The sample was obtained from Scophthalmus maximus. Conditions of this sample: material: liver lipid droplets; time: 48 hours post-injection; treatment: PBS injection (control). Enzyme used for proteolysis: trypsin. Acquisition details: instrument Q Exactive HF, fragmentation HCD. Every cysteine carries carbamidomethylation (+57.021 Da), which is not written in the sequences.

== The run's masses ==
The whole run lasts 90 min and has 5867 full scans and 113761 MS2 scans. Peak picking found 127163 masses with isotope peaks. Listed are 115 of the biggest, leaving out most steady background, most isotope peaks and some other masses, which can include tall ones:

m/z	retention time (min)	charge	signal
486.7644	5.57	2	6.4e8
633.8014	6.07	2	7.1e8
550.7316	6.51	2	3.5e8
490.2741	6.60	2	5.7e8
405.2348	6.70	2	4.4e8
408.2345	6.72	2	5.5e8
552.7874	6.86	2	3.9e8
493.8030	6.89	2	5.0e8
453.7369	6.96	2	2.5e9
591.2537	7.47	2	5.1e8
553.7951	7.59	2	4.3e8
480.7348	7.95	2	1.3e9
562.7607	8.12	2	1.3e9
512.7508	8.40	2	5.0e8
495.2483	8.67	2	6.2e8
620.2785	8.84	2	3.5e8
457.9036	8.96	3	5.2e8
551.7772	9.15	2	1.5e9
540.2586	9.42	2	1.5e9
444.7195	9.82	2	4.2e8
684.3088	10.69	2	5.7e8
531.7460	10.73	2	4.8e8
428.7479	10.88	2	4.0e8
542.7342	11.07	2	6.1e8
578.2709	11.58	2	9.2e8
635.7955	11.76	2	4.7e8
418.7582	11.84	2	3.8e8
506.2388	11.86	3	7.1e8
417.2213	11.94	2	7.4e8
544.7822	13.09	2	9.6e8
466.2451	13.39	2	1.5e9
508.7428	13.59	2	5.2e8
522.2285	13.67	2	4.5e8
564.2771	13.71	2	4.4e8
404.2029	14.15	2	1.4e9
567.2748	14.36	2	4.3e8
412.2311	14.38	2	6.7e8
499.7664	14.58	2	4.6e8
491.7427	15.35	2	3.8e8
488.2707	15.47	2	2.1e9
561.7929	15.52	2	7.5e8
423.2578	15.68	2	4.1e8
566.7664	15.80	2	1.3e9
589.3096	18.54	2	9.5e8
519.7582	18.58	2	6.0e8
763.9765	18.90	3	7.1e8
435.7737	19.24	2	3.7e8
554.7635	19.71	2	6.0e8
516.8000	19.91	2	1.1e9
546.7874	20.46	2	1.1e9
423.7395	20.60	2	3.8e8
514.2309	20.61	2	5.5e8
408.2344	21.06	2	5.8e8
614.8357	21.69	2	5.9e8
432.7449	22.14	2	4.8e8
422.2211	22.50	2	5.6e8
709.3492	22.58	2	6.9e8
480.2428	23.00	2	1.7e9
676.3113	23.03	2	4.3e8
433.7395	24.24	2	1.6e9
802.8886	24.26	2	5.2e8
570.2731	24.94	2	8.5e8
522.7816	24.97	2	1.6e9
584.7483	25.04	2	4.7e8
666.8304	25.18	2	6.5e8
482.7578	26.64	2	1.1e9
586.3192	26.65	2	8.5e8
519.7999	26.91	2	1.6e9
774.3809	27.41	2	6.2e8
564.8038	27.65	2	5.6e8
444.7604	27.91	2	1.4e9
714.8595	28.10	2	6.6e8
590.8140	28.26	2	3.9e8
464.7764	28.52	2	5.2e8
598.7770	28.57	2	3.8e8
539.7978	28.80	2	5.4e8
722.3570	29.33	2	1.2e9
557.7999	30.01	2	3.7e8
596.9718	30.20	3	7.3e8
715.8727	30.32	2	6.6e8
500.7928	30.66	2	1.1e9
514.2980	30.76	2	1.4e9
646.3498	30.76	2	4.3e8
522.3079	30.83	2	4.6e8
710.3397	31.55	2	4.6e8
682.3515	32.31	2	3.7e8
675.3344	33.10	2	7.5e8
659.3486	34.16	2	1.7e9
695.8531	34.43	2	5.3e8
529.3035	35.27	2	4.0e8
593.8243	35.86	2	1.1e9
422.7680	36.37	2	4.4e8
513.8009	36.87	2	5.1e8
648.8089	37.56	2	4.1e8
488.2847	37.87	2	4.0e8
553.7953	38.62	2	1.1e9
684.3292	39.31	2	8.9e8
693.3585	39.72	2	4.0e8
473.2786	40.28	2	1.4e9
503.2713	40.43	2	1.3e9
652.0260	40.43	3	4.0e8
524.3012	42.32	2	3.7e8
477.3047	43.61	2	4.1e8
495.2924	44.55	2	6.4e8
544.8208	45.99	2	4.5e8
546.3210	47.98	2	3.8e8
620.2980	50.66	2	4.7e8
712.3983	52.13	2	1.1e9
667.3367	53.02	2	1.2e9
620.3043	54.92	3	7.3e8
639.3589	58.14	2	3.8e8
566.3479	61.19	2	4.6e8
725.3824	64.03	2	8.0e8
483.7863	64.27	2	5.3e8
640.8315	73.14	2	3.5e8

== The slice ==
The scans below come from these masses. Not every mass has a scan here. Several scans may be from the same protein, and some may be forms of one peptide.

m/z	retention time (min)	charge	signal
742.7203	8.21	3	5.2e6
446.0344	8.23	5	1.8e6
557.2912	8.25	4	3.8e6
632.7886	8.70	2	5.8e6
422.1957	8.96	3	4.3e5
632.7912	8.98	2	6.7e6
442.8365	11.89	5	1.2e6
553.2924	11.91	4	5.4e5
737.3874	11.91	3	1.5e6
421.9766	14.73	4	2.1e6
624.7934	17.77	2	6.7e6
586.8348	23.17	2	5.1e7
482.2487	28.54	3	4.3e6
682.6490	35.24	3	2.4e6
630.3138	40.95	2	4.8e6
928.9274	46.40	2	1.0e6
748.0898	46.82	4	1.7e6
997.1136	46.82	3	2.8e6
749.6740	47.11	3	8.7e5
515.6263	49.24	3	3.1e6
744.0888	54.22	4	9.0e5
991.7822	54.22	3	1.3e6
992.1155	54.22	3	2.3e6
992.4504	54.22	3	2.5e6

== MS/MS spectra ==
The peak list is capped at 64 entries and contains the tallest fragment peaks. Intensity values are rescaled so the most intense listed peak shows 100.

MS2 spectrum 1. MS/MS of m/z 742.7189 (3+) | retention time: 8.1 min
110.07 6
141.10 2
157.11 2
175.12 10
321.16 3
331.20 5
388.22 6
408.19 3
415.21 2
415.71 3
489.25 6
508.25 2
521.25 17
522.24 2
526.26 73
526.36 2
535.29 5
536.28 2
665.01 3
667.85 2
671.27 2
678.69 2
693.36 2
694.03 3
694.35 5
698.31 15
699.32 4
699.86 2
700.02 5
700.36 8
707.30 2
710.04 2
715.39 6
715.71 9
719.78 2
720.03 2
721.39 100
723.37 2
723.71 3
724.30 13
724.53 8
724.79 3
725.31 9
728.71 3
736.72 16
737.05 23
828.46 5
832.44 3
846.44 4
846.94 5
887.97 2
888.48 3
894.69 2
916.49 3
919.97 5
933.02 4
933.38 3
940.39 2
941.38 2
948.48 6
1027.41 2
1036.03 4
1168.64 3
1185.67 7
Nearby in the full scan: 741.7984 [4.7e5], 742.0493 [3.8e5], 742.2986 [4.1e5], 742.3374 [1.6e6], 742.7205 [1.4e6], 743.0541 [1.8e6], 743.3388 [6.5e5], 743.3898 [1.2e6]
ID: RPSGQM[Oxidation]RPDQTKPPVFGPSK
Confidence: high, 90%
Competing matches: -
From: Fumarylacetoacetase (FAH, A0A8D3AZB5)
Peak identities: y3+ (331.20) | y4+ (388.22) | b7++ (415.21) | b9++ (521.25) | y5+ (535.29) | precursor-CH4SO+++ (721.39) | precursor-H2O+++ (736.72) | precursor-NH3+++ (737.05) | y8+ (828.46) | b15++ (846.44) | b15++ iso1 (846.94) | b16++ (919.97) | b17++ (948.48) | y11-NH3+ (1168.64) | y11+ (1185.67)

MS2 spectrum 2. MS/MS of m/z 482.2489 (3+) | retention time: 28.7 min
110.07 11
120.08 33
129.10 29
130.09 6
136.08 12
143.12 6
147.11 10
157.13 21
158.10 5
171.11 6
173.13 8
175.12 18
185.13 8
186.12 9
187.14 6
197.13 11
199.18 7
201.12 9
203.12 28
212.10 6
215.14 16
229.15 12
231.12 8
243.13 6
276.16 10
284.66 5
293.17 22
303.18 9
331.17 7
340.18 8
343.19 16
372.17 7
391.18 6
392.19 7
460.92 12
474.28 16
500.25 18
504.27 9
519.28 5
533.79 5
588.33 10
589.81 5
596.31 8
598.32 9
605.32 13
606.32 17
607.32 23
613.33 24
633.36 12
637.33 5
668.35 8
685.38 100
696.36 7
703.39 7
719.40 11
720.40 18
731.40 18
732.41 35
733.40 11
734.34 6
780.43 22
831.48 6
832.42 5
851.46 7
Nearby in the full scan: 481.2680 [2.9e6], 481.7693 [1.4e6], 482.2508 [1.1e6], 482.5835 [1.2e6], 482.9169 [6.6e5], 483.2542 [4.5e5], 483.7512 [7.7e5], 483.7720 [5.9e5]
ID: GKENALM[Oxidation]PNWLR
Confidence: very high, 99%
Competing matches: -
From: Fumarylacetoacetase (FAH, A0A8D3AZB5)
Peak identities: y1+ (175.12) | b2+ (186.12) | y5++ (343.19) | b7-NH3++ (372.17) | precursor-CH4SO+++ (460.92) | y3+ (474.28) | b5+ (500.25) | y4+ (588.33) | b6-NH3+ (596.31) | b6+ (613.33) | y5-NH3+ (668.35) | y5+ (685.38) | b7-CH4SO+ (696.36)

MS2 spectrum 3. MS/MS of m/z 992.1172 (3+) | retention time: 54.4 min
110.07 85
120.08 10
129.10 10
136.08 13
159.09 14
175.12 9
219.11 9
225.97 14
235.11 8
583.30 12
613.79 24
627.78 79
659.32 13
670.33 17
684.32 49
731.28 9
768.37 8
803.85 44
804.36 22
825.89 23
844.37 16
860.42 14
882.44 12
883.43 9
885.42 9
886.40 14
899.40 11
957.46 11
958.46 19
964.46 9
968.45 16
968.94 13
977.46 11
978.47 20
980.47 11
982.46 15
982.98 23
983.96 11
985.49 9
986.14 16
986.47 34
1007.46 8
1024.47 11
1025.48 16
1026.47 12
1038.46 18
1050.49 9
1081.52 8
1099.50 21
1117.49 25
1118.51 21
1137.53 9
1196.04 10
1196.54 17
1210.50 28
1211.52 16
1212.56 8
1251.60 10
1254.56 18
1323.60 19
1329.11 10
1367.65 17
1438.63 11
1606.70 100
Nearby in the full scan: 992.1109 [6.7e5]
ID: AFVHQCAATMHLPADIGDYTDFYSSR at M+1
Confidence: high, 90%
Competing matches: -
From: Fumarylacetoacetase (FAH, A0A8D3AZB5)
Peak identities: imm(H) (110.07) | imm(F) (120.08) | imm(Y) (136.08) | y1+ (175.12) | b2+ (219.11) | b5+ (583.30) | b11++ (627.78) | y5+ (659.32) | b12++ (684.32) | b14++ (768.37) | y14++ (803.85) | b15++ (825.89) | b16++ (882.44) | b8+ (885.42) | a9+ (958.46) | b18++ (968.45) | b9+ (986.47) | y8+ (1038.46) | b10-H2O+ (1099.50) | b10+ (1117.49) | y21++ (1196.04) | y21++ iso1 (1196.54) | y10+ (1210.50) | b11+ (1254.56) | y11+ (1323.60) | b12+ (1367.65) | y12+ (1438.63) | y14+ (1606.70)

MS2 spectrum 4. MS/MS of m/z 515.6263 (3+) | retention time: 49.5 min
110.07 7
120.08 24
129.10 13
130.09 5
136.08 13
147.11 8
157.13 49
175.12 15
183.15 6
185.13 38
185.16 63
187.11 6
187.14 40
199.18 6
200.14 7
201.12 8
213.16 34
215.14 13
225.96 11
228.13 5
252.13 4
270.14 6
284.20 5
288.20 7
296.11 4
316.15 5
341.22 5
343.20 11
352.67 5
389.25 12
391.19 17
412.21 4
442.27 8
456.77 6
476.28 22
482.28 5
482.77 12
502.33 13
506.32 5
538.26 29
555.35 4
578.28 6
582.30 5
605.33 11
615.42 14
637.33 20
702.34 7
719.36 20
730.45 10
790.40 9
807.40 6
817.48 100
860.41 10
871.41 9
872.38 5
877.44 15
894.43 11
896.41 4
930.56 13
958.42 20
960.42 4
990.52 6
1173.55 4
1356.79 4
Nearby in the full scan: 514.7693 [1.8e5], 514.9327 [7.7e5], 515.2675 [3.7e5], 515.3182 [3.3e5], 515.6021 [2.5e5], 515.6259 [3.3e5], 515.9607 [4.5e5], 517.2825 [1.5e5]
ID: TLQVLLSANESTLR
Confidence: very high, 99%
Competing matches: -
From: Fumarylacetoacetase (FAH, A0A8D3AZB5)
Peak identities: y1+ (175.12) | a2+ (187.14) | b2+ (215.14) | y2+ (288.20) | b3+ (343.20) | y3+ (389.25) | b4+ (442.27) | y4+ (476.28) | b5+ (555.35) | y5+ (605.33) | y6-NH3+ (702.34) | y6+ (719.36) | y7+ (790.40) | y8-NH3+ (860.41) | y8+ (877.44) | y9+ (990.52)
Apparently also in the isolation window: VLSDIITLR (2+), giving b2+ (213.16) | y4+ (502.33) | y5+ (615.42) | y6+ (730.45) | y7+ (817.48) | y8+ (930.56)

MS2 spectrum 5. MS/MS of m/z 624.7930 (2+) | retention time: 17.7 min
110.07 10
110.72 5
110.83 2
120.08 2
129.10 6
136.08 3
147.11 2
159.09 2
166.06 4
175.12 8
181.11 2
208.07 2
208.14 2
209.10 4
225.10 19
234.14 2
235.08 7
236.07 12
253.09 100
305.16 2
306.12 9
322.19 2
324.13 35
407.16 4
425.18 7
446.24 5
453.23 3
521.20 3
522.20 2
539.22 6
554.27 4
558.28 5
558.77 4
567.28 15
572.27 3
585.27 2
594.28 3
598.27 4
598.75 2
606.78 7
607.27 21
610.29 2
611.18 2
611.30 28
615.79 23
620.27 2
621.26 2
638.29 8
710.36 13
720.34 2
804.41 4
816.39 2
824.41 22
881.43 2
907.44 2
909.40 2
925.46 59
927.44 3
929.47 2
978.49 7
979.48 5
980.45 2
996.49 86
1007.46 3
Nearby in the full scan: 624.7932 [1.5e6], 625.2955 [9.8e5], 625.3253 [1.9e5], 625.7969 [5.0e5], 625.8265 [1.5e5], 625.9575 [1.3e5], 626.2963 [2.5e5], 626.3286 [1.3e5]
ID: DHATNVGTMFR
Confidence: very high, 99%
Competing matches: -
From: Fumarylacetoacetase (FAH, A0A8D3AZB5)
Peak identities: imm(H) (110.07) | imm(F) (120.08) | y1+ (175.12) | internal HA-CO (181.11) | internal HA (209.10) | a2+ (225.10) | b2-H2O+ (235.08) | b2+ (253.09) | y2-NH3+ (305.16) | b3-H2O+ (306.12) | y2+ (322.19) | b3+ (324.13) | b4-H2O+ (407.16) | b4+ (425.18) | y3+ (453.23) | b5-H2O+ (521.20) | b5-NH3+ (522.20) | b5+ (539.22) | y4+ (554.27) | y10-H2O++ (558.28) | y10-NH3++ (558.77) | y10++ (567.28) | a6+ (610.29) | y5+ (611.30) | precursor-H2O++ (615.79) | b6-H2O+ (620.27) | b6-NH3+ (621.26) | b6+ (638.29) | y6+ (710.36) | y7+ (824.41) | y8-H2O+ (907.44) | y8+ (925.46) | y9-H2O+ (978.49) | y9+ (996.49)

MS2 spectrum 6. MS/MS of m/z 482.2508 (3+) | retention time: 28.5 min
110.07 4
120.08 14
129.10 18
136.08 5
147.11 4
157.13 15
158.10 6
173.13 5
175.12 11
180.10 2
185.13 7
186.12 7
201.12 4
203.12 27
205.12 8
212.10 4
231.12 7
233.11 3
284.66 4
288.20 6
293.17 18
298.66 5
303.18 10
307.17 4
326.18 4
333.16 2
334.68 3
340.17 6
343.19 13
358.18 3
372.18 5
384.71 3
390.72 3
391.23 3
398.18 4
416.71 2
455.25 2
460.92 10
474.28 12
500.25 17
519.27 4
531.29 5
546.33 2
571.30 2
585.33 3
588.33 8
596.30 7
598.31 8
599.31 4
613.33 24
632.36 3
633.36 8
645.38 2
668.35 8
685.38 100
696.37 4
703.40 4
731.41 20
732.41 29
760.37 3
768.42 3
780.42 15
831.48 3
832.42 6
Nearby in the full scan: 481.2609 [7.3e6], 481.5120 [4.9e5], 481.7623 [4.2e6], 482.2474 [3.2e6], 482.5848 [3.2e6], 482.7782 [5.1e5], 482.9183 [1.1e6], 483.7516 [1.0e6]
The same precursor as scan 2 and at about the same time. The peaks in common include scan 2's b2+, b5+, b6+, y1+, y3+, y4+, y5+ and y5++.
ID: GKENALM[Oxidation]PNWLR
Confidence: very high, 99%
Competing matches: -
From: Fumarylacetoacetase (FAH, A0A8D3AZB5)
Peak identities: internal AL-CO (157.13) | y1+ (175.12) | internal AL (185.13) | b2+ (186.12) | internal PN (212.10) | y2+ (288.20) | b6-NH3++ (298.66) | b6++ (307.17) | y5-NH3++ (334.68) | y5++ (343.19) | internal LM[Oxidation]P (358.18) | b7-NH3++ (372.18) | y6-CH4SO++ (384.71) | internal PNW (398.18) | y6++ (416.71) | precursor-CH4SO+++ (460.92) | y3+ (474.28) | b5+ (500.25) | y4-NH3+ (571.30) | a6+ (585.33) | y4+ (588.33) | b6-NH3+ (596.30) | b6+ (613.33) | y5-NH3+ (668.35) | y5+ (685.38) | b7-CH4SO+ (696.37) | b7+ (760.37) | y6-CH4SO+ (768.42) | y6+ (832.42)

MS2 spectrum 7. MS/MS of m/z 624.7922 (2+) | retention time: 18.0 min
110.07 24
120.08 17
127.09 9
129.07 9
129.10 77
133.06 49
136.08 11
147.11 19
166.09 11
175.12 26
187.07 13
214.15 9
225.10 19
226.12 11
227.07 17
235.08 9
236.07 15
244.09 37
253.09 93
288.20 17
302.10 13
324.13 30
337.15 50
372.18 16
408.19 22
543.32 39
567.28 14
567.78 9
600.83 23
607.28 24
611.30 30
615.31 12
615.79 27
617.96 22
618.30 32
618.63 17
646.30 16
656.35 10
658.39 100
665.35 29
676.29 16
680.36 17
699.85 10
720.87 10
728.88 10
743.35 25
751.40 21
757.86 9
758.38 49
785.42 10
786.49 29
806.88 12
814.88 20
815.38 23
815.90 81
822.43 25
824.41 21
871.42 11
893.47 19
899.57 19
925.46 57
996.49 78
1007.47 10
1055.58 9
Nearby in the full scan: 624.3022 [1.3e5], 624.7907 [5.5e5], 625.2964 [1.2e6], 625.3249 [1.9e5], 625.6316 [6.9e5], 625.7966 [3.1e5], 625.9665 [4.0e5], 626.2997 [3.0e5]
Same precursor as scan 5 and at about the same time. The peaks in common include that scan's b2+, b3+, y1+, y5+, y7+, y8+, y9+ and y10++.
ID: DHATNVGTMFR
Confidence: very high, 99%
Competing matches: -
From: Fumarylacetoacetase (FAH, A0A8D3AZB5)
Peak identities: imm(H) (110.07) | imm(F) (120.08) | y1+ (175.12) | a2+ (225.10) | b2-H2O+ (235.08) | b2+ (253.09) | b3+ (324.13) | y10++ (567.28) | y5+ (611.30) | precursor-H2O++ (615.79) | y7+ (824.41) | y8+ (925.46) | y9+ (996.49)

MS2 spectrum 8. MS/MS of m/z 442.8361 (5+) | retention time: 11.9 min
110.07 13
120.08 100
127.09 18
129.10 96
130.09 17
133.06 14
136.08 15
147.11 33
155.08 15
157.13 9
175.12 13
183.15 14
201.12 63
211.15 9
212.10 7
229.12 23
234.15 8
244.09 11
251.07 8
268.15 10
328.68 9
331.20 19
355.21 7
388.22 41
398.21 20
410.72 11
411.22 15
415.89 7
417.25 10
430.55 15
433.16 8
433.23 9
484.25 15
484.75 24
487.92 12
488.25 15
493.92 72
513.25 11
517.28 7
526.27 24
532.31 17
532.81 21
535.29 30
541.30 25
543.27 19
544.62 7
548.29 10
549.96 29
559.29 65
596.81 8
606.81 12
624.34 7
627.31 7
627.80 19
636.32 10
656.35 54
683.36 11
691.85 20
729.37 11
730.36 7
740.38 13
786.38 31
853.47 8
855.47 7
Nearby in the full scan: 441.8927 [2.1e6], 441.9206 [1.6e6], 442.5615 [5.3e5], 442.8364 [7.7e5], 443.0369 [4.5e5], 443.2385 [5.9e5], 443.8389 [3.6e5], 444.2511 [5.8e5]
Against scan 1, the neutral mass is about 15.99 Da lighter. Recurring here: scan 1's y3+, y4+ and y5+. Shifted by that mass, divided by the ion's charge: scan 1's b9++ to 513.25.
ID: RPSGQMRPDQTKPPVFGPSK
Confidence: very high, 99%
Competing matches: -
From: Fumarylacetoacetase (FAH, A0A8D3AZB5)
Peak identities: imm(F) (120.08) | y1-H2O+ (129.10) | y1-NH3+ (130.09) | y1+ (147.11) | y2+ (234.15) | y5++ (268.15) | y3+ (331.20) | y4+ (388.22) | b4+ (398.21) | b13+++ (493.92) | b9++ (513.25) | y5-H2O+ (517.28) | b5+ (526.27) | y5+ (535.29) | b15+++ (559.29) | b11++ (627.80) | b12++ (691.85) | b13++ (740.38)

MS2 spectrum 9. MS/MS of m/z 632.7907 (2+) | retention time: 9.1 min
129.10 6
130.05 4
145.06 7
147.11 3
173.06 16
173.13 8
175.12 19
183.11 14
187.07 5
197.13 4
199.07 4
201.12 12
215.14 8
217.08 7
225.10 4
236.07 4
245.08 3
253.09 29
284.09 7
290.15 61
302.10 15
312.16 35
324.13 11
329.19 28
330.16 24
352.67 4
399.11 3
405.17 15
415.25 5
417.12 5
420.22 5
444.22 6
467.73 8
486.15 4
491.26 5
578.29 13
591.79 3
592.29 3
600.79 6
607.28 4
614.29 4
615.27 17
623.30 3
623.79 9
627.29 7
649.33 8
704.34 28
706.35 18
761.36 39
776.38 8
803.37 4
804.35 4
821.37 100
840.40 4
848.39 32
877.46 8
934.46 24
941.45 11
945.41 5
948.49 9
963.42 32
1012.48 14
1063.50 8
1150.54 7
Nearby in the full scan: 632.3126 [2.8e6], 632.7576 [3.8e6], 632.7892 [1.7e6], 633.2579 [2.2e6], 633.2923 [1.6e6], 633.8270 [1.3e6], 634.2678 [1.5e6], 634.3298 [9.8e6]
Compared with scan 5, this peptide measures about 16.00 Da heavier. The peaks in common include scan 5's b2+, b3+ and y1+. Moved by the same mass: that scan's y5+ to 627.29, y7+ to 840.40, y8+ to 941.45, y9+ to 1012.48.
ID: DHATNVGTM[Oxidation]FR
Confidence: high, 90%
Competing matches: -
From: Fumarylacetoacetase (FAH, A0A8D3AZB5)
Peak identities: y1+ (175.12) | a2+ (225.10) | b2+ (253.09) | b3+ (324.13) | precursor-CH4SO++ (600.79) | precursor-H2O++ (623.79) | y5+ (627.29) | y7+ (840.40) | y8-CH4SO+ (877.46) | y8+ (941.45) | y9-CH4SO+ (948.49) | y9+ (1012.48)
Apparently also in the isolation window: DGEDSGPYDGPR (2+), giving b2+ (173.06) | b3+ (302.10) | y3+ (329.19) | b4+ (417.12) | y4+ (444.22) | y6+ (704.34) | y7+ (761.36) | y8+ (848.39) | y9+ (963.42)

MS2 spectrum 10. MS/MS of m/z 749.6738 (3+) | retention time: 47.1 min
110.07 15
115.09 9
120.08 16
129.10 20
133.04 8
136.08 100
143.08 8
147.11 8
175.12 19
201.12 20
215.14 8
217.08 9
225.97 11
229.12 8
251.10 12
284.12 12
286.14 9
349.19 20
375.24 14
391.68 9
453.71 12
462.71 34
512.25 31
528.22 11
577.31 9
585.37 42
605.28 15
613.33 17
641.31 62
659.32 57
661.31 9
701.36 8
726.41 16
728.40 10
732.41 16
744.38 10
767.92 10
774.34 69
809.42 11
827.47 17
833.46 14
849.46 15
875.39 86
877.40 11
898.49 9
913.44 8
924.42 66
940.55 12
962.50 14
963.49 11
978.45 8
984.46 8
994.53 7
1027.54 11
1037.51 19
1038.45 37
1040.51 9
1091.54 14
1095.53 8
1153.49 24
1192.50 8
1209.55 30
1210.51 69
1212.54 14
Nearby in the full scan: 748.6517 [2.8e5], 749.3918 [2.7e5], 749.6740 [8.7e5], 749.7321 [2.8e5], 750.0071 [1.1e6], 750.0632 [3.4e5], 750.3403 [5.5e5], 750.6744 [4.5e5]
ID: AATM[Oxidation]HLPADIGDYTDFYSSR
Confidence: very high, 98%
Competing matches: -
From: Fumarylacetoacetase (FAH, A0A8D3AZB5)
Peak identities: imm(H) (110.07) | a2+ (115.09) | imm(F) (120.08) | imm(Y) (136.08) | b2+ (143.08) | y1+ (175.12) | internal DI-CO (201.12) | internal TD (217.08) | internal DI (229.12) | internal YS (251.10) | internal PAD (284.12) | internal DIG (286.14) | y3+ (349.19) | b9-H2O++ (453.71) | b9++ (462.71) | y4+ (512.25) | b5+ (528.22) | b6-CH4SO+ (577.31) | b12++ (605.28) | b6+ (641.31) | y5+ (659.32) | y6+ (774.34) | y7+ (875.39) | b9+ (924.42) | b10+ (1037.51) | y8+ (1038.45) | y9+ (1153.49) | y10-H2O+ (1192.50) | b12+ (1209.55) | y10+ (1210.51)

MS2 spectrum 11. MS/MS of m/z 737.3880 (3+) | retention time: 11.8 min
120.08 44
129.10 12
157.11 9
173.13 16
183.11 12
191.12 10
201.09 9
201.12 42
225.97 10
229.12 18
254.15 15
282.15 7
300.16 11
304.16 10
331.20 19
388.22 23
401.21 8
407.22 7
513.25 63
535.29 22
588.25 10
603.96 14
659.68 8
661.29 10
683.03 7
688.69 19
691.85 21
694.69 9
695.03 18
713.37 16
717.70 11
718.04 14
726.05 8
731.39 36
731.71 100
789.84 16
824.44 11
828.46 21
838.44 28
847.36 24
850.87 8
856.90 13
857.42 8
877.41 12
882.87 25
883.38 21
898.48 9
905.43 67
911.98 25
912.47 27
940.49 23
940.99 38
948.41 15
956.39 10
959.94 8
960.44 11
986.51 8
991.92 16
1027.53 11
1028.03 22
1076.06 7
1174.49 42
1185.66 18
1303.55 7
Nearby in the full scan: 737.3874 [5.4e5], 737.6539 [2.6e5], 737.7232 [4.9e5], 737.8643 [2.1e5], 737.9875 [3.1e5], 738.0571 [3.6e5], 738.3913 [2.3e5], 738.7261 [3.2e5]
The same neutral mass as scan 8, at another charge and at about the same time. The peaks in common include scan 8's b9++, b12++, y3+, y4+ and y5+.
ID: RPSGQMRPDQTKPPVFGPSK
Confidence: high, 90%
Competing matches: -
From: Fumarylacetoacetase (FAH, A0A8D3AZB5)
Peak identities: imm(F) (120.08) | y1-H2O+ (129.10) | y3+ (331.20) | y4+ (388.22) | b7++ (407.22) | b9++ (513.25) | y5+ (535.29) | b12++ (691.85) | precursor-H2O+++ (731.39) | precursor-NH3+++ (731.71) | y8+ (828.46) | b15++ (838.44) | b16++ (911.98) | b17++ (940.49) | b17++ iso1 (940.99) | y19++ (1027.53) | y19++ iso1 (1028.03) | y11+ (1185.66)

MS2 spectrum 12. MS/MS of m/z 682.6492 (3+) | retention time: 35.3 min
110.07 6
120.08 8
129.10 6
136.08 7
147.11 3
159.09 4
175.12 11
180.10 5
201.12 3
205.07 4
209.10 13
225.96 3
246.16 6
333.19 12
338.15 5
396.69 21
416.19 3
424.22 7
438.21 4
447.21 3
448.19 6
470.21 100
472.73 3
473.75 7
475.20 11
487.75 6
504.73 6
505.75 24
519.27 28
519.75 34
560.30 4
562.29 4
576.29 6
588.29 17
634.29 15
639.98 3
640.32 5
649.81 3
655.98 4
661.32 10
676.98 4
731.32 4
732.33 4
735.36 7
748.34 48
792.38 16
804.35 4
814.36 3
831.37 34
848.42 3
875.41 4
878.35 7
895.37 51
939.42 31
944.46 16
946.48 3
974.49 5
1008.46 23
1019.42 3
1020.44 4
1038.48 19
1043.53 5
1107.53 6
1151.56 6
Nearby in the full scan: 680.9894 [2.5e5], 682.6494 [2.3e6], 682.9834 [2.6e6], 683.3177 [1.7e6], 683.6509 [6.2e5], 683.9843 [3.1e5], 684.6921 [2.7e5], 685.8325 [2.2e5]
ID: AHEHIFGM[Oxidation]VLM[Oxidation]NDWSAR
Confidence: very high, 99%
Competing matches: -
From: Fumarylacetoacetase (FAH, A0A8D3AZB5)
Peak identities: imm(H) (110.07) | imm(F) (120.08) | imm(W) (159.09) | y1+ (175.12) | internal GM[Oxidation] (205.07) | b2+ (209.10) | y2+ (246.16) | y3+ (333.19) | b3+ (338.15) | b7++ (396.69) | y7-CH4SO++ (416.19) | a4+ (447.21) | y7++ (448.19) | b8++ (470.21) | y8-CH4SO++ (472.73) | b4+ (475.20) | y8++ (504.73) | y4+ (519.27) | b9++ (519.75) | a5+ (560.30) | b10++ (576.29) | b5+ (588.29) | y5+ (634.29) | b11++ (649.81) | b6+ (735.36) | y6+ (748.34) | b7+ (792.38) | y7-CH4SO+ (831.37) | b8-CH4SO+ (875.41) | y7-NH3+ (878.35) | y7+ (895.37) | b8+ (939.42) | y8-CH4SO+ (944.46) | b9-CH4SO+ (974.49) | y8+ (1008.46) | b9+ (1038.48) | y9-CH4SO+ (1043.53) | y9+ (1107.53) | b10+ (1151.56)

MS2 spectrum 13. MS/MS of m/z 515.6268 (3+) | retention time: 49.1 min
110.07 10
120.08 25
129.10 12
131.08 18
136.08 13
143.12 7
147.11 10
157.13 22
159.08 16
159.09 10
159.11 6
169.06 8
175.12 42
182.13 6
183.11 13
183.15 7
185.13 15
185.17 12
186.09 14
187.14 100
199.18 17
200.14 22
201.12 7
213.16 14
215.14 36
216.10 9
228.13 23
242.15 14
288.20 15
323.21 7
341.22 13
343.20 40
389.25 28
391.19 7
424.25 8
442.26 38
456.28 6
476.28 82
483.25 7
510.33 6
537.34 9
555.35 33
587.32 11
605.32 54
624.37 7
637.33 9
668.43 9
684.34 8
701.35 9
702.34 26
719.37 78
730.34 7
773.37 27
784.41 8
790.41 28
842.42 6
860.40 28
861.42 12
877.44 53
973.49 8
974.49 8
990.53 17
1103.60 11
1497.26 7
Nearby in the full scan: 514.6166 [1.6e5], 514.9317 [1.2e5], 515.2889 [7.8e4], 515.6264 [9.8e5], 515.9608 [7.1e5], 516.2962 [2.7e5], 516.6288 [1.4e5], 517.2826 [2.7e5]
The same precursor as scan 4 and at about the same time. Shared peaks include that scan's y2+, y3+, y4+, y5+, y6+, y7+, y8+ and y9+.
ID: TLQVLLSANESTLR
Confidence: very high, 99%
Competing matches: -
From: Fumarylacetoacetase (FAH, A0A8D3AZB5)
Peak identities: internal SA-CO (131.08) | internal SA (159.08) | y1+ (175.12) | internal LS-H2O (183.11) | internal VL-CO (185.17) | internal AN (186.09) | a2+ (187.14) | internal QV-CO (200.14) | internal LS (201.12) | internal VL (213.16) | b2+ (215.14) | internal QV (228.13) | internal LQ (242.15) | y2+ (288.20) | internal LQV (341.22) | b3+ (343.20) | y3+ (389.25) | b4-H2O+ (424.25) | b4+ (442.26) | y4+ (476.28) | b5-H2O+ (537.34) | b5+ (555.35) | y5-H2O+ (587.32) | y5+ (605.32) | b6+ (668.43) | y6-H2O+ (701.35) | y6-NH3+ (702.34) | y6+ (719.37) | y7-NH3+ (773.37) | y7+ (790.41) | y8-NH3+ (860.40) | y8+ (877.44) | y9-NH3+ (973.49) | y9-NH3+ iso1 (974.49) | y9+ (990.53) | y10+ (1103.60)

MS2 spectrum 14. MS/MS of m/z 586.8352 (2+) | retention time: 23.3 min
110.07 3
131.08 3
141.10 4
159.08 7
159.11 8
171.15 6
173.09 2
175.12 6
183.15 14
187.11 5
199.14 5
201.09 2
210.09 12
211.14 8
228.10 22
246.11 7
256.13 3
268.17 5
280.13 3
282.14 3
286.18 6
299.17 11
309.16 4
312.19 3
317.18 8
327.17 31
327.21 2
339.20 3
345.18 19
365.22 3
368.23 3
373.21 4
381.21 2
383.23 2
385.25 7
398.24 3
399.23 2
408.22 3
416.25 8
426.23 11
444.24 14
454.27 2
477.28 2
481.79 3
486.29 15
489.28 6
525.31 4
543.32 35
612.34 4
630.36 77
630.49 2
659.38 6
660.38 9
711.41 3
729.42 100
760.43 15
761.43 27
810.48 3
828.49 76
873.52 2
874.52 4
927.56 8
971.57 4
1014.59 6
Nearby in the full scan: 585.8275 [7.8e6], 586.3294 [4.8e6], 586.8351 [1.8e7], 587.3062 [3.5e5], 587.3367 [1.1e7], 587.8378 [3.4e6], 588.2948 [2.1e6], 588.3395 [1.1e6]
ID: ASSVVVSGTPLR
Confidence: very high, 99%
Competing matches: -
From: Fumarylacetoacetase (FAH, A0A8D3AZB5)
Peak identities: a2+ (131.08) | b2+ (159.08) | internal SV-CO (159.11) | internal VV-CO (171.15) | y1+ (175.12) | internal PL-CO (183.15) | internal SV (187.11) | internal VV (199.14) | internal PL (211.14) | b3-H2O+ (228.10) | b3+ (246.11) | internal GTP (256.13) | internal SVV-H2O (268.17) | internal SVV (286.18) | internal TPL (312.19) | a4+ (317.18) | b4-H2O+ (327.17) | b4+ (345.18) | y7++ (365.22) | y3-NH3+ (368.23) | internal SSVV (373.21) | y3+ (385.25) | a5+ (416.25) | b5-H2O+ (426.23) | b5+ (444.24) | b6-H2O+ (525.31) | y7-H2O+ (711.41) | y7+ (729.42) | y8-H2O+ (810.48) | y8+ (828.49) | y9+ (927.56) | y10+ (1014.59)

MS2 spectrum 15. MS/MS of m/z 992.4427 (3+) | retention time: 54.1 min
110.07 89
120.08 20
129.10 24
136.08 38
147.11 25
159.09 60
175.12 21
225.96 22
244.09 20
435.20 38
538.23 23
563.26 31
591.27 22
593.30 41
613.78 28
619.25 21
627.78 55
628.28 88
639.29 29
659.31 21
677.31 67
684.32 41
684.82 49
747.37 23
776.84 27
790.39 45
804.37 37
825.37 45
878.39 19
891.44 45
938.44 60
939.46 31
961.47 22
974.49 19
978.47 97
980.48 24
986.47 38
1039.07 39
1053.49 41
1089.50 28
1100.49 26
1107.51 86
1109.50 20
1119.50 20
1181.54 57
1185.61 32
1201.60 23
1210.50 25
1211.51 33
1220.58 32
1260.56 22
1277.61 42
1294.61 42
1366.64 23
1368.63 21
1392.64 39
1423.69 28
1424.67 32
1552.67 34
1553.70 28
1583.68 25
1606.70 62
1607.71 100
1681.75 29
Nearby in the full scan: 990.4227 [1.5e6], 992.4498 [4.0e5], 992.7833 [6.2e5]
ID: AFVHQ[Deamidated]CAATMHLPADIGDYTDFYSSR at M+1
Confidence: low, 50%
Competing matches: AFVHQCAATMHLPADIGDYTDFYSSR at M+2 (very low, 10%)
Deamidation and a 13C precursor both add about 1 Da.
From: Fumarylacetoacetase (FAH, A0A8D3AZB5), if the peptide is right
Peak identities for the leading candidate: imm(H) (110.07) | imm(F) (120.08) | imm(Y) (136.08) | y1+ (175.12) | b11++ (628.28) | y5+ (659.31) | b12++ (684.82) | y20-NH3++ (1107.51) | y10+ (1210.50) | y22++ (1260.56) | b12+ (1368.63) | y14+ (1606.70) | y14+ iso1 (1607.71)

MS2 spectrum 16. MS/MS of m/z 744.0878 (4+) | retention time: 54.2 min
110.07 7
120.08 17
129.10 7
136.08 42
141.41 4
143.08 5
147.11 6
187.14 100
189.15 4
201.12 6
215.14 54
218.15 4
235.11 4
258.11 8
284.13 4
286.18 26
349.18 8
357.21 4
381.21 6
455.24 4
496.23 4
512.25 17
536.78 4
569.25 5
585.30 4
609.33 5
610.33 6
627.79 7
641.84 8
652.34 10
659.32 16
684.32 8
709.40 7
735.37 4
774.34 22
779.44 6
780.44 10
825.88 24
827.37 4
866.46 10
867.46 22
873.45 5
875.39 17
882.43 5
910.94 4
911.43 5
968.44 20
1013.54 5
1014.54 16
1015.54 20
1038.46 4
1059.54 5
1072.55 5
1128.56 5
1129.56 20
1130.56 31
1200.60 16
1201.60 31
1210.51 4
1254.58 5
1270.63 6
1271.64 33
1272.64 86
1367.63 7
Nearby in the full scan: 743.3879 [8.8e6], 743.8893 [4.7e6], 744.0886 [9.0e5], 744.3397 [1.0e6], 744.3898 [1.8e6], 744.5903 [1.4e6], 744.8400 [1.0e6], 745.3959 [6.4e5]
Compared with scan 10, this peptide measures about 726.32 Da heavier. Shared peaks include that scan's y3+, y4+, y5+, y6+, y7+, y8+ and y10+. Shifted by that mass, divided by the ion's charge: scan 10's b6+ to 1367.63 (b12+ here), b9++ to 825.88 (b15++ here), b12++ to 968.44 (b18++ here).
ID: AFVHQCAATMHLPADIGDYTDFYSSR
Confidence: high, 90%
Competing matches: -
From: Fumarylacetoacetase (FAH, A0A8D3AZB5)
Peak identities: imm(H) (110.07) | imm(F) (120.08) | imm(Y) (136.08) | internal PAD (284.13) | y3+ (349.18) | b4+ (455.24) | y4+ (512.25) | internal PADIGD (569.25) | y5+ (659.32) | b12++ (684.32) | y6+ (774.34) | b15++ (825.88) | y7+ (875.39) | b16++ (882.43) | b17++ (910.94) | b18++ (968.44) | y8+ (1038.46) | y10+ (1210.51) | b12+ (1367.63)
Apparently also in the isolation window: TIAADFSAVDIYAK (2+), giving y1+ (147.11) | b2+ (215.14) | y2+ (218.15) | b3+ (286.18) | b4+ (357.21) | y3+ (381.21) | y8+ (866.46) | y10+ (1128.56) | y12+ (1270.63)

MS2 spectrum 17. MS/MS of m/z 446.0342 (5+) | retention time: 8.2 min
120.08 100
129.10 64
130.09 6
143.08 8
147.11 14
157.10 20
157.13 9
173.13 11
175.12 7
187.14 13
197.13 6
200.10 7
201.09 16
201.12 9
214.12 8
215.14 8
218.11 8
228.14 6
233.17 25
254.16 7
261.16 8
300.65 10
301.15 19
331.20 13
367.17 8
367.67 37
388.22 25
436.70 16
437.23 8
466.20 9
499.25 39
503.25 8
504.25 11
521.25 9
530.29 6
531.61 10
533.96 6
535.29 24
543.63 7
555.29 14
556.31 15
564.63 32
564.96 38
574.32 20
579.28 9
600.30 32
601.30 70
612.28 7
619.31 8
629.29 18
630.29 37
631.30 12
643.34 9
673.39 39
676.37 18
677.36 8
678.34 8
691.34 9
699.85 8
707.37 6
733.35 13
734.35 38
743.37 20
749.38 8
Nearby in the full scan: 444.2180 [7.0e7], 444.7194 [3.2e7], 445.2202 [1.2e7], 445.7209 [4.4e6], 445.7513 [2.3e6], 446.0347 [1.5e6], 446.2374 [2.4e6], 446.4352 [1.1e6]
The same neutral mass as scan 1, at another charge and at about the same time. The peaks in common include scan 1's b9++, y3+, y4+ and y5+.
ID: RPSGQM[Oxidation]RPDQTKPPVFGPSK
Confidence: high, 90%
Competing matches: -
From: Fumarylacetoacetase (FAH, A0A8D3AZB5)
Peak identities: imm(F) (120.08) | y1-H2O+ (129.10) | y1-NH3+ (130.09) | y1+ (147.11) | y3-H2O++ (157.10) | b2+ (254.16) | y3+ (331.20) | y4+ (388.22) | b13+++ (499.25) | b9++ (521.25) | b14+++ (531.61) | y5+ (535.29) | b15+++ (564.63) | b15+++ iso1 (564.96) | b12-NH3++ (691.34) | b12++ (699.85)

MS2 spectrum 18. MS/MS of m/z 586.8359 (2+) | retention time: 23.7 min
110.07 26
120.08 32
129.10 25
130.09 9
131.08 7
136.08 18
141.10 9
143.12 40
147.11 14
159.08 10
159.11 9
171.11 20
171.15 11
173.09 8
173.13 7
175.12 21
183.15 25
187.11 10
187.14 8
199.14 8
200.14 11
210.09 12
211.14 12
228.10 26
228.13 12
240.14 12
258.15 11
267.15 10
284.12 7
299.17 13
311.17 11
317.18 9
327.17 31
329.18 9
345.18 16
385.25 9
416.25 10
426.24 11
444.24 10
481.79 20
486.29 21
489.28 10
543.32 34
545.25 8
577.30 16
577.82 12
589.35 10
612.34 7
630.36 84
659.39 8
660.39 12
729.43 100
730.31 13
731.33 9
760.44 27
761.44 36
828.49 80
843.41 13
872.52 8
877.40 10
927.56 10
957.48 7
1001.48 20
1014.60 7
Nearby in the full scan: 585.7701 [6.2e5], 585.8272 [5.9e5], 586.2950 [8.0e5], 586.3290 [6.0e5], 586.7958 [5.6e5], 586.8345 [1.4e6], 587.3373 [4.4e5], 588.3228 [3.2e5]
Same precursor as scan 14 and at about the same time. The peaks in common include that scan's b4+, b5+, y1+, y3+, y7+, y8+, y9+ and y10+.
ID: ASSVVVSGTPLR
Confidence: very high, 99%
Competing matches: -
From: Fumarylacetoacetase (FAH, A0A8D3AZB5)
Peak identities: a2+ (131.08) | b2+ (159.08) | internal SV-CO (159.11) | internal VV-CO (171.15) | y1+ (175.12) | internal PL-CO (183.15) | internal SV (187.11) | internal VV (199.14) | internal PL (211.14) | b3-H2O+ (228.10) | a4+ (317.18) | b4-H2O+ (327.17) | b4+ (345.18) | y3+ (385.25) | a5+ (416.25) | b5-H2O+ (426.24) | b5+ (444.24) | b7-H2O+ (612.34) | y7+ (729.43) | y8+ (828.49) | y9+ (927.56) | y10+ (1014.60)

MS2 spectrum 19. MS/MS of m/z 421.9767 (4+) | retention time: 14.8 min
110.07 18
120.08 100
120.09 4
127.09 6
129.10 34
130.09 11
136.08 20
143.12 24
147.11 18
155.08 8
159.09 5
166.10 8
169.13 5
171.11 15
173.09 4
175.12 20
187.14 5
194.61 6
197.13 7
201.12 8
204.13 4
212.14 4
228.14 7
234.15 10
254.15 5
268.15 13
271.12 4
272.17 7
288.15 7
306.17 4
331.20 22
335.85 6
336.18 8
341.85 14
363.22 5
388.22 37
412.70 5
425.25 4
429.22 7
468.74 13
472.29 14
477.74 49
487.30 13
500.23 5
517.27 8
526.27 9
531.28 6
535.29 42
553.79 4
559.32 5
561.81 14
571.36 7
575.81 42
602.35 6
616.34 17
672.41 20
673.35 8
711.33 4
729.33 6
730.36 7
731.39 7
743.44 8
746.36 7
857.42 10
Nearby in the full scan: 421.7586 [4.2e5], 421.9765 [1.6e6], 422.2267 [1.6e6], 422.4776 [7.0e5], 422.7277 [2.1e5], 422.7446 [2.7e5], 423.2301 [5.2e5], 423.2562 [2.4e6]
Relative to scan 11, the neutral mass is about 525.26 Da lighter. Shared peaks include scan 11's y3+, y4+ and y5+. Shifted by that mass, divided by the ion's charge: scan 11's b12++ to 429.22 (b7++ here), b15++ to 575.81 (b10++ here).
ID: MRPDQTKPPVFGPSK
Confidence: very high, 99%
Competing matches: -
From: Fumarylacetoacetase (FAH, A0A8D3AZB5)
Peak identities: imm(F) (120.08) | internal GP-CO (127.09) | y1-H2O+ (129.10) | y1-NH3+ (130.09) | y1+ (147.11) | internal GP (155.08) | y3++ (166.10) | internal PV-CO (169.13) | y4++ (194.61) | internal PV (197.13) | y2+ (234.15) | y5++ (268.15) | b2-NH3+ (271.12) | b2+ (288.15) | y3+ (331.20) | y4+ (388.22) | b7++ (429.22) | b8-H2O++ (468.74) | b8++ (477.74) | b4+ (500.23) | b9-H2O++ (517.27) | b9++ (526.27) | y5+ (535.29) | b10++ (575.81) | y6-H2O+ (616.34) | b6-H2O+ (711.33) | b6+ (729.33) | b7+ (857.42)

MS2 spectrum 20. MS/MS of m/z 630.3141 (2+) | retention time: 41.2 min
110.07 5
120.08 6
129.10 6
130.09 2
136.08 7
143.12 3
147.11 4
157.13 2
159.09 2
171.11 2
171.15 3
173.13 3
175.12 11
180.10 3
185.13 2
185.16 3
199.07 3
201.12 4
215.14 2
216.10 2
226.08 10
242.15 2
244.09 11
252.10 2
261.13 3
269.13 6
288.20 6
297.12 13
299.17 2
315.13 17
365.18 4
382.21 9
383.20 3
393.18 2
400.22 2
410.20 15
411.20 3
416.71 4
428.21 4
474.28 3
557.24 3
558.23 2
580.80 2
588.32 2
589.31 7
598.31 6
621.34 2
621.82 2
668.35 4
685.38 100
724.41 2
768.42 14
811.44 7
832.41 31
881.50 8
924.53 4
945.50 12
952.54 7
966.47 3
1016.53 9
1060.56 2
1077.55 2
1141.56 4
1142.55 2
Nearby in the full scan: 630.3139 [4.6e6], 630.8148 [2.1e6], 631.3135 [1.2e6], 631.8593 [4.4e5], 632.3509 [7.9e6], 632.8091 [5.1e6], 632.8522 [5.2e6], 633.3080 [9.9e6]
Against scan 2, the neutral mass is about 185.11 Da lighter. Recurring here: scan 2's y1+, y3+, y4+ and y5+. Moved by the same mass: scan 2's b5+ to 315.13 (b3+ here), b6+ to 428.21 (b4+ here).
ID: ENALM[Oxidation]PNWLR
Confidence: very high, 99%
Competing matches: -
From: Fumarylacetoacetase (FAH, A0A8D3AZB5)
Peak identities: internal AL-CO (157.13) | imm(W) (159.09) | y1+ (175.12) | internal AL (185.13) | a2+ (216.10) | b2-H2O+ (226.08) | b2+ (244.09) | internal LM[Oxidation] (261.13) | y2+ (288.20) | b3-H2O+ (297.12) | internal NAL (299.17) | b3+ (315.13) | a4+ (400.22) | b4-H2O+ (410.20) | y6++ (416.71) | b4+ (428.21) | y3+ (474.28) | b5-H2O+ (557.24) | y4+ (588.32) | precursor-CH4SO++ (598.31) | y5-NH3+ (668.35) | y5+ (685.38) | y6-CH4SO+ (768.42) | y6+ (832.41) | y7-CH4SO+ (881.50) | y7+ (945.50) | y8-CH4SO+ (952.54) | y8+ (1016.53)

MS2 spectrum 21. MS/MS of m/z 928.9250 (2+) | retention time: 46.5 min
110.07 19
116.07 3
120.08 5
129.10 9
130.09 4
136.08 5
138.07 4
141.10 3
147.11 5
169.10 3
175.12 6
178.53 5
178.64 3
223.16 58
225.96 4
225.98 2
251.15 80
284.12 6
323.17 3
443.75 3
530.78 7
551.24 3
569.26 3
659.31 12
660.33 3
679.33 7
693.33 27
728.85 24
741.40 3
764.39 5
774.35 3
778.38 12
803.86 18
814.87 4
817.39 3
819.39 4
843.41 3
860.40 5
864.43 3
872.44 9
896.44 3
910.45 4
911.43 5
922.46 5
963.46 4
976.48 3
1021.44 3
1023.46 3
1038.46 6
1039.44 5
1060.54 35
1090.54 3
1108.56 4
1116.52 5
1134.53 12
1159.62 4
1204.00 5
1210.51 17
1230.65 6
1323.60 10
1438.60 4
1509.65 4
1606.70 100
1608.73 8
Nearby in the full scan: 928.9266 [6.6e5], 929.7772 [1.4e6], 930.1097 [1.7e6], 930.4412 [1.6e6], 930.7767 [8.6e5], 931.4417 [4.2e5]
Relative to scan 16, this peptide measures about 1116.49 Da lighter. The peaks in common include that scan's y5+, y6+, y8+ and y10+.
ID: HLPADIGDYTDFYSSR
Confidence: very high, 99%
Competing matches: -
From: Fumarylacetoacetase (FAH, A0A8D3AZB5)
Peak identities: imm(H) (110.07) | imm(F) (120.08) | imm(Y) (136.08) | internal PA-CO (141.10) | internal PA (169.10) | y1+ (175.12) | a2+ (223.16) | b2+ (251.15) | internal PAD (284.12) | internal PADIGD (569.26) | y5+ (659.31) | y6+ (774.35) | y14++ (803.86) | b8+ (819.39) | y15++ (860.40) | y8-NH3+ (1021.44) | y8+ (1038.46) | y10+ (1210.51) | y11+ (1323.60) | y12+ (1438.60) | y13+ (1509.65) | y14+ (1606.70)

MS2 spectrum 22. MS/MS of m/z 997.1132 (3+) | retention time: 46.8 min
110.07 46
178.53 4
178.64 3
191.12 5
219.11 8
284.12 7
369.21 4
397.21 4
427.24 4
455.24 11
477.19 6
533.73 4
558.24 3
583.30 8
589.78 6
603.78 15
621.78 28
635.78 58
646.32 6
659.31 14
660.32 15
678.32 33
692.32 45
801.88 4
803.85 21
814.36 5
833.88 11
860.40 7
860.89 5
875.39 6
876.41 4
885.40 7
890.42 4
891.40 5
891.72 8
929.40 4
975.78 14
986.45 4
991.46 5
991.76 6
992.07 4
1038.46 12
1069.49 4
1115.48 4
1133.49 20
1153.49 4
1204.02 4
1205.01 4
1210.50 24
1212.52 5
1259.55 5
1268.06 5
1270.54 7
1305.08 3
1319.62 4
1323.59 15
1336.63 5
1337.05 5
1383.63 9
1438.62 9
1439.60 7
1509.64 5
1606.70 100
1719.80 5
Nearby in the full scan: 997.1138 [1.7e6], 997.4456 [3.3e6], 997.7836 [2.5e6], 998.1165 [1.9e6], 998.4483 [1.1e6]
Compared with scan 16, the neutral mass is about 16.00 Da heavier. The peaks in common include scan 16's b4+, y5+, y7+, y8+ and y10+. Shifted by that mass, divided by the ion's charge: that scan's b12+ to 1383.63, b12++ to 692.32, b15++ to 833.88, b16++ to 890.42.
ID: AFVHQCAATM[Oxidation]HLPADIGDYTDFYSSR
Confidence: very high, 99%
Competing matches: -
From: Fumarylacetoacetase (FAH, A0A8D3AZB5)
Peak identities: imm(H) (110.07) | a2+ (191.12) | b2+ (219.11) | internal PAD (284.12) | internal LPAD (397.21) | a4+ (427.24) | b4+ (455.24) | b10-H2O++ (558.24) | b5+ (583.30) | b11++ (635.78) | y5+ (659.31) | b12++ (692.32) | y14++ (803.85) | b7+ (814.36) | b15++ (833.88) | y15++ (860.40) | y7+ (875.39) | b8+ (885.40) | b16++ (890.42) | precursor-CH4SO+++ (975.78) | b9+ (986.45) | y8+ (1038.46) | b10-CH4SO+ (1069.49) | b10-H2O+ (1115.48) | b10+ (1133.49) | y9+ (1153.49) | y21++ (1204.02) | y10+ (1210.50) | y22-NH3++ (1259.55) | y22++ (1268.06) | b11+ (1270.54) | b12-CH4SO+ (1319.62) | y11+ (1323.59) | b12+ (1383.63) | y12+ (1438.62) | y13+ (1509.64) | y14+ (1606.70) | y15+ (1719.80)

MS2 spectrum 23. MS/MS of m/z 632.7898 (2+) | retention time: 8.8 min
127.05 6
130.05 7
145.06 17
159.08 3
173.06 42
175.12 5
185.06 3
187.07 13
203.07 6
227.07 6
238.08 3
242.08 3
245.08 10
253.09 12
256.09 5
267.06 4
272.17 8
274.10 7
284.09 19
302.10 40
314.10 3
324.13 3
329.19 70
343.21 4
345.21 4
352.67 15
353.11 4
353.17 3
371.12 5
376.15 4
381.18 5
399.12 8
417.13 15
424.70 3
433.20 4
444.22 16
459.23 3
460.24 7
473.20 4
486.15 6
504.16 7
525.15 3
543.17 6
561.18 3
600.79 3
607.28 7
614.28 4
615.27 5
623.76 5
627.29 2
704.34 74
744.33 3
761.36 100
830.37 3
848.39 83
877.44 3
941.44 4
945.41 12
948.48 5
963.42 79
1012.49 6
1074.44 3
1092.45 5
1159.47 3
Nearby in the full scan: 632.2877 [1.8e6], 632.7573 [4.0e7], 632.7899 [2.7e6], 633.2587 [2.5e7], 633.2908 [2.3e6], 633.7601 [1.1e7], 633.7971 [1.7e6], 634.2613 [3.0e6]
Same precursor as scan 9 and at about the same time. Recurring here: that scan's b2+, b3+, y1+, y5+, y8+ and y9+.
ID: DHATNVGTM[Oxidation]FR
Confidence: moderate, 80%
Competing matches: HDATNVGTM[Oxidation]FR (very low, 10%)
Two adjacent residues could be the other way round.
From: Fumarylacetoacetase (FAH, A0A8D3AZB5), if the peptide is right
Peak identities for the leading candidate: y1+ (175.12) | b2+ (253.09) | b3+ (324.13) | precursor-CH4SO++ (600.79) | y5+ (627.29) | y8+ (941.44) | y9-CH4SO+ (948.48) | y9+ (1012.49)
Apparently also in the isolation window: DGEDSGPYDGPR (2+), giving b2+ (173.06) | y2+ (272.17) | b3+ (302.10) | y3+ (329.19) | b4+ (417.13) | y4+ (444.22) | b5+ (504.16) | b6+ (561.18) | y5+ (607.28) | y6+ (704.34) | y7+ (761.36) | y8+ (848.39) | y9+ (963.42) | y10+ (1092.45)

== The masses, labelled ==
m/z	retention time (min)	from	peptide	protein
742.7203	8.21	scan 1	RPSGQM[Oxidation]RPDQTKPPVFGPSK	FAH
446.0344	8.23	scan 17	RPSGQM[Oxidation]RPDQTKPPVFGPSK	FAH
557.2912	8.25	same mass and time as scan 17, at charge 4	RPSGQM[Oxidation]RPDQTKPPVFGPSK	FAH
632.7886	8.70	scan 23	DHATNVGTM[Oxidation]FR (uncertain)	FAH, if the peptide is right
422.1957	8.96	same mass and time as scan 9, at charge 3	DHATNVGTM[Oxidation]FR	FAH
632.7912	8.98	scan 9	DHATNVGTM[Oxidation]FR	FAH
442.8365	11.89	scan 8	RPSGQMRPDQTKPPVFGPSK	FAH
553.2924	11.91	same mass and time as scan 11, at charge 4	RPSGQMRPDQTKPPVFGPSK	FAH
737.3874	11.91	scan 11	RPSGQMRPDQTKPPVFGPSK	FAH
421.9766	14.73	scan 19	MRPDQTKPPVFGPSK	FAH
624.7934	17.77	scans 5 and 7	DHATNVGTMFR	FAH
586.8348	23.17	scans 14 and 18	ASSVVVSGTPLR	FAH
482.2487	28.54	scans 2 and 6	GKENALM[Oxidation]PNWLR	FAH
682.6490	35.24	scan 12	AHEHIFGM[Oxidation]VLM[Oxidation]NDWSAR	FAH
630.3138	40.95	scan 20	ENALM[Oxidation]PNWLR	FAH
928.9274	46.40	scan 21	HLPADIGDYTDFYSSR	FAH
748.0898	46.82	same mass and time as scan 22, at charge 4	AFVHQCAATM[Oxidation]HLPADIGDYTDFYSSR	FAH
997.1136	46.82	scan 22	AFVHQCAATM[Oxidation]HLPADIGDYTDFYSSR	FAH
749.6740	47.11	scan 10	AATM[Oxidation]HLPADIGDYTDFYSSR	FAH
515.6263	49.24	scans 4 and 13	TLQVLLSANESTLR	FAH
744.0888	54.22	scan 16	AFVHQCAATMHLPADIGDYTDFYSSR	FAH
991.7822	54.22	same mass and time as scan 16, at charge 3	AFVHQCAATMHLPADIGDYTDFYSSR	FAH
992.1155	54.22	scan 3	AFVHQCAATMHLPADIGDYTDFYSSR at M+1	FAH
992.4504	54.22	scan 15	AFVHQ[Deamidated]CAATMHLPADIGDYTDFYSSR at M+1 (only a guess)	FAH, if the peptide is right

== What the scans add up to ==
- Scans 1, 2, 3, 4, 5, 6, 7, 8, 9, 10, 11, 12, 13, 14, 16, 17, 18, 19, 20, 21 and 22: 11 peptides of Fumarylacetoacetase (FAH, A0A8D3AZB5). These scans cover residues 84-97, 106-154, 163-194 and 221-237 of its 444 residues. Scans 15 and 23 may belong here too.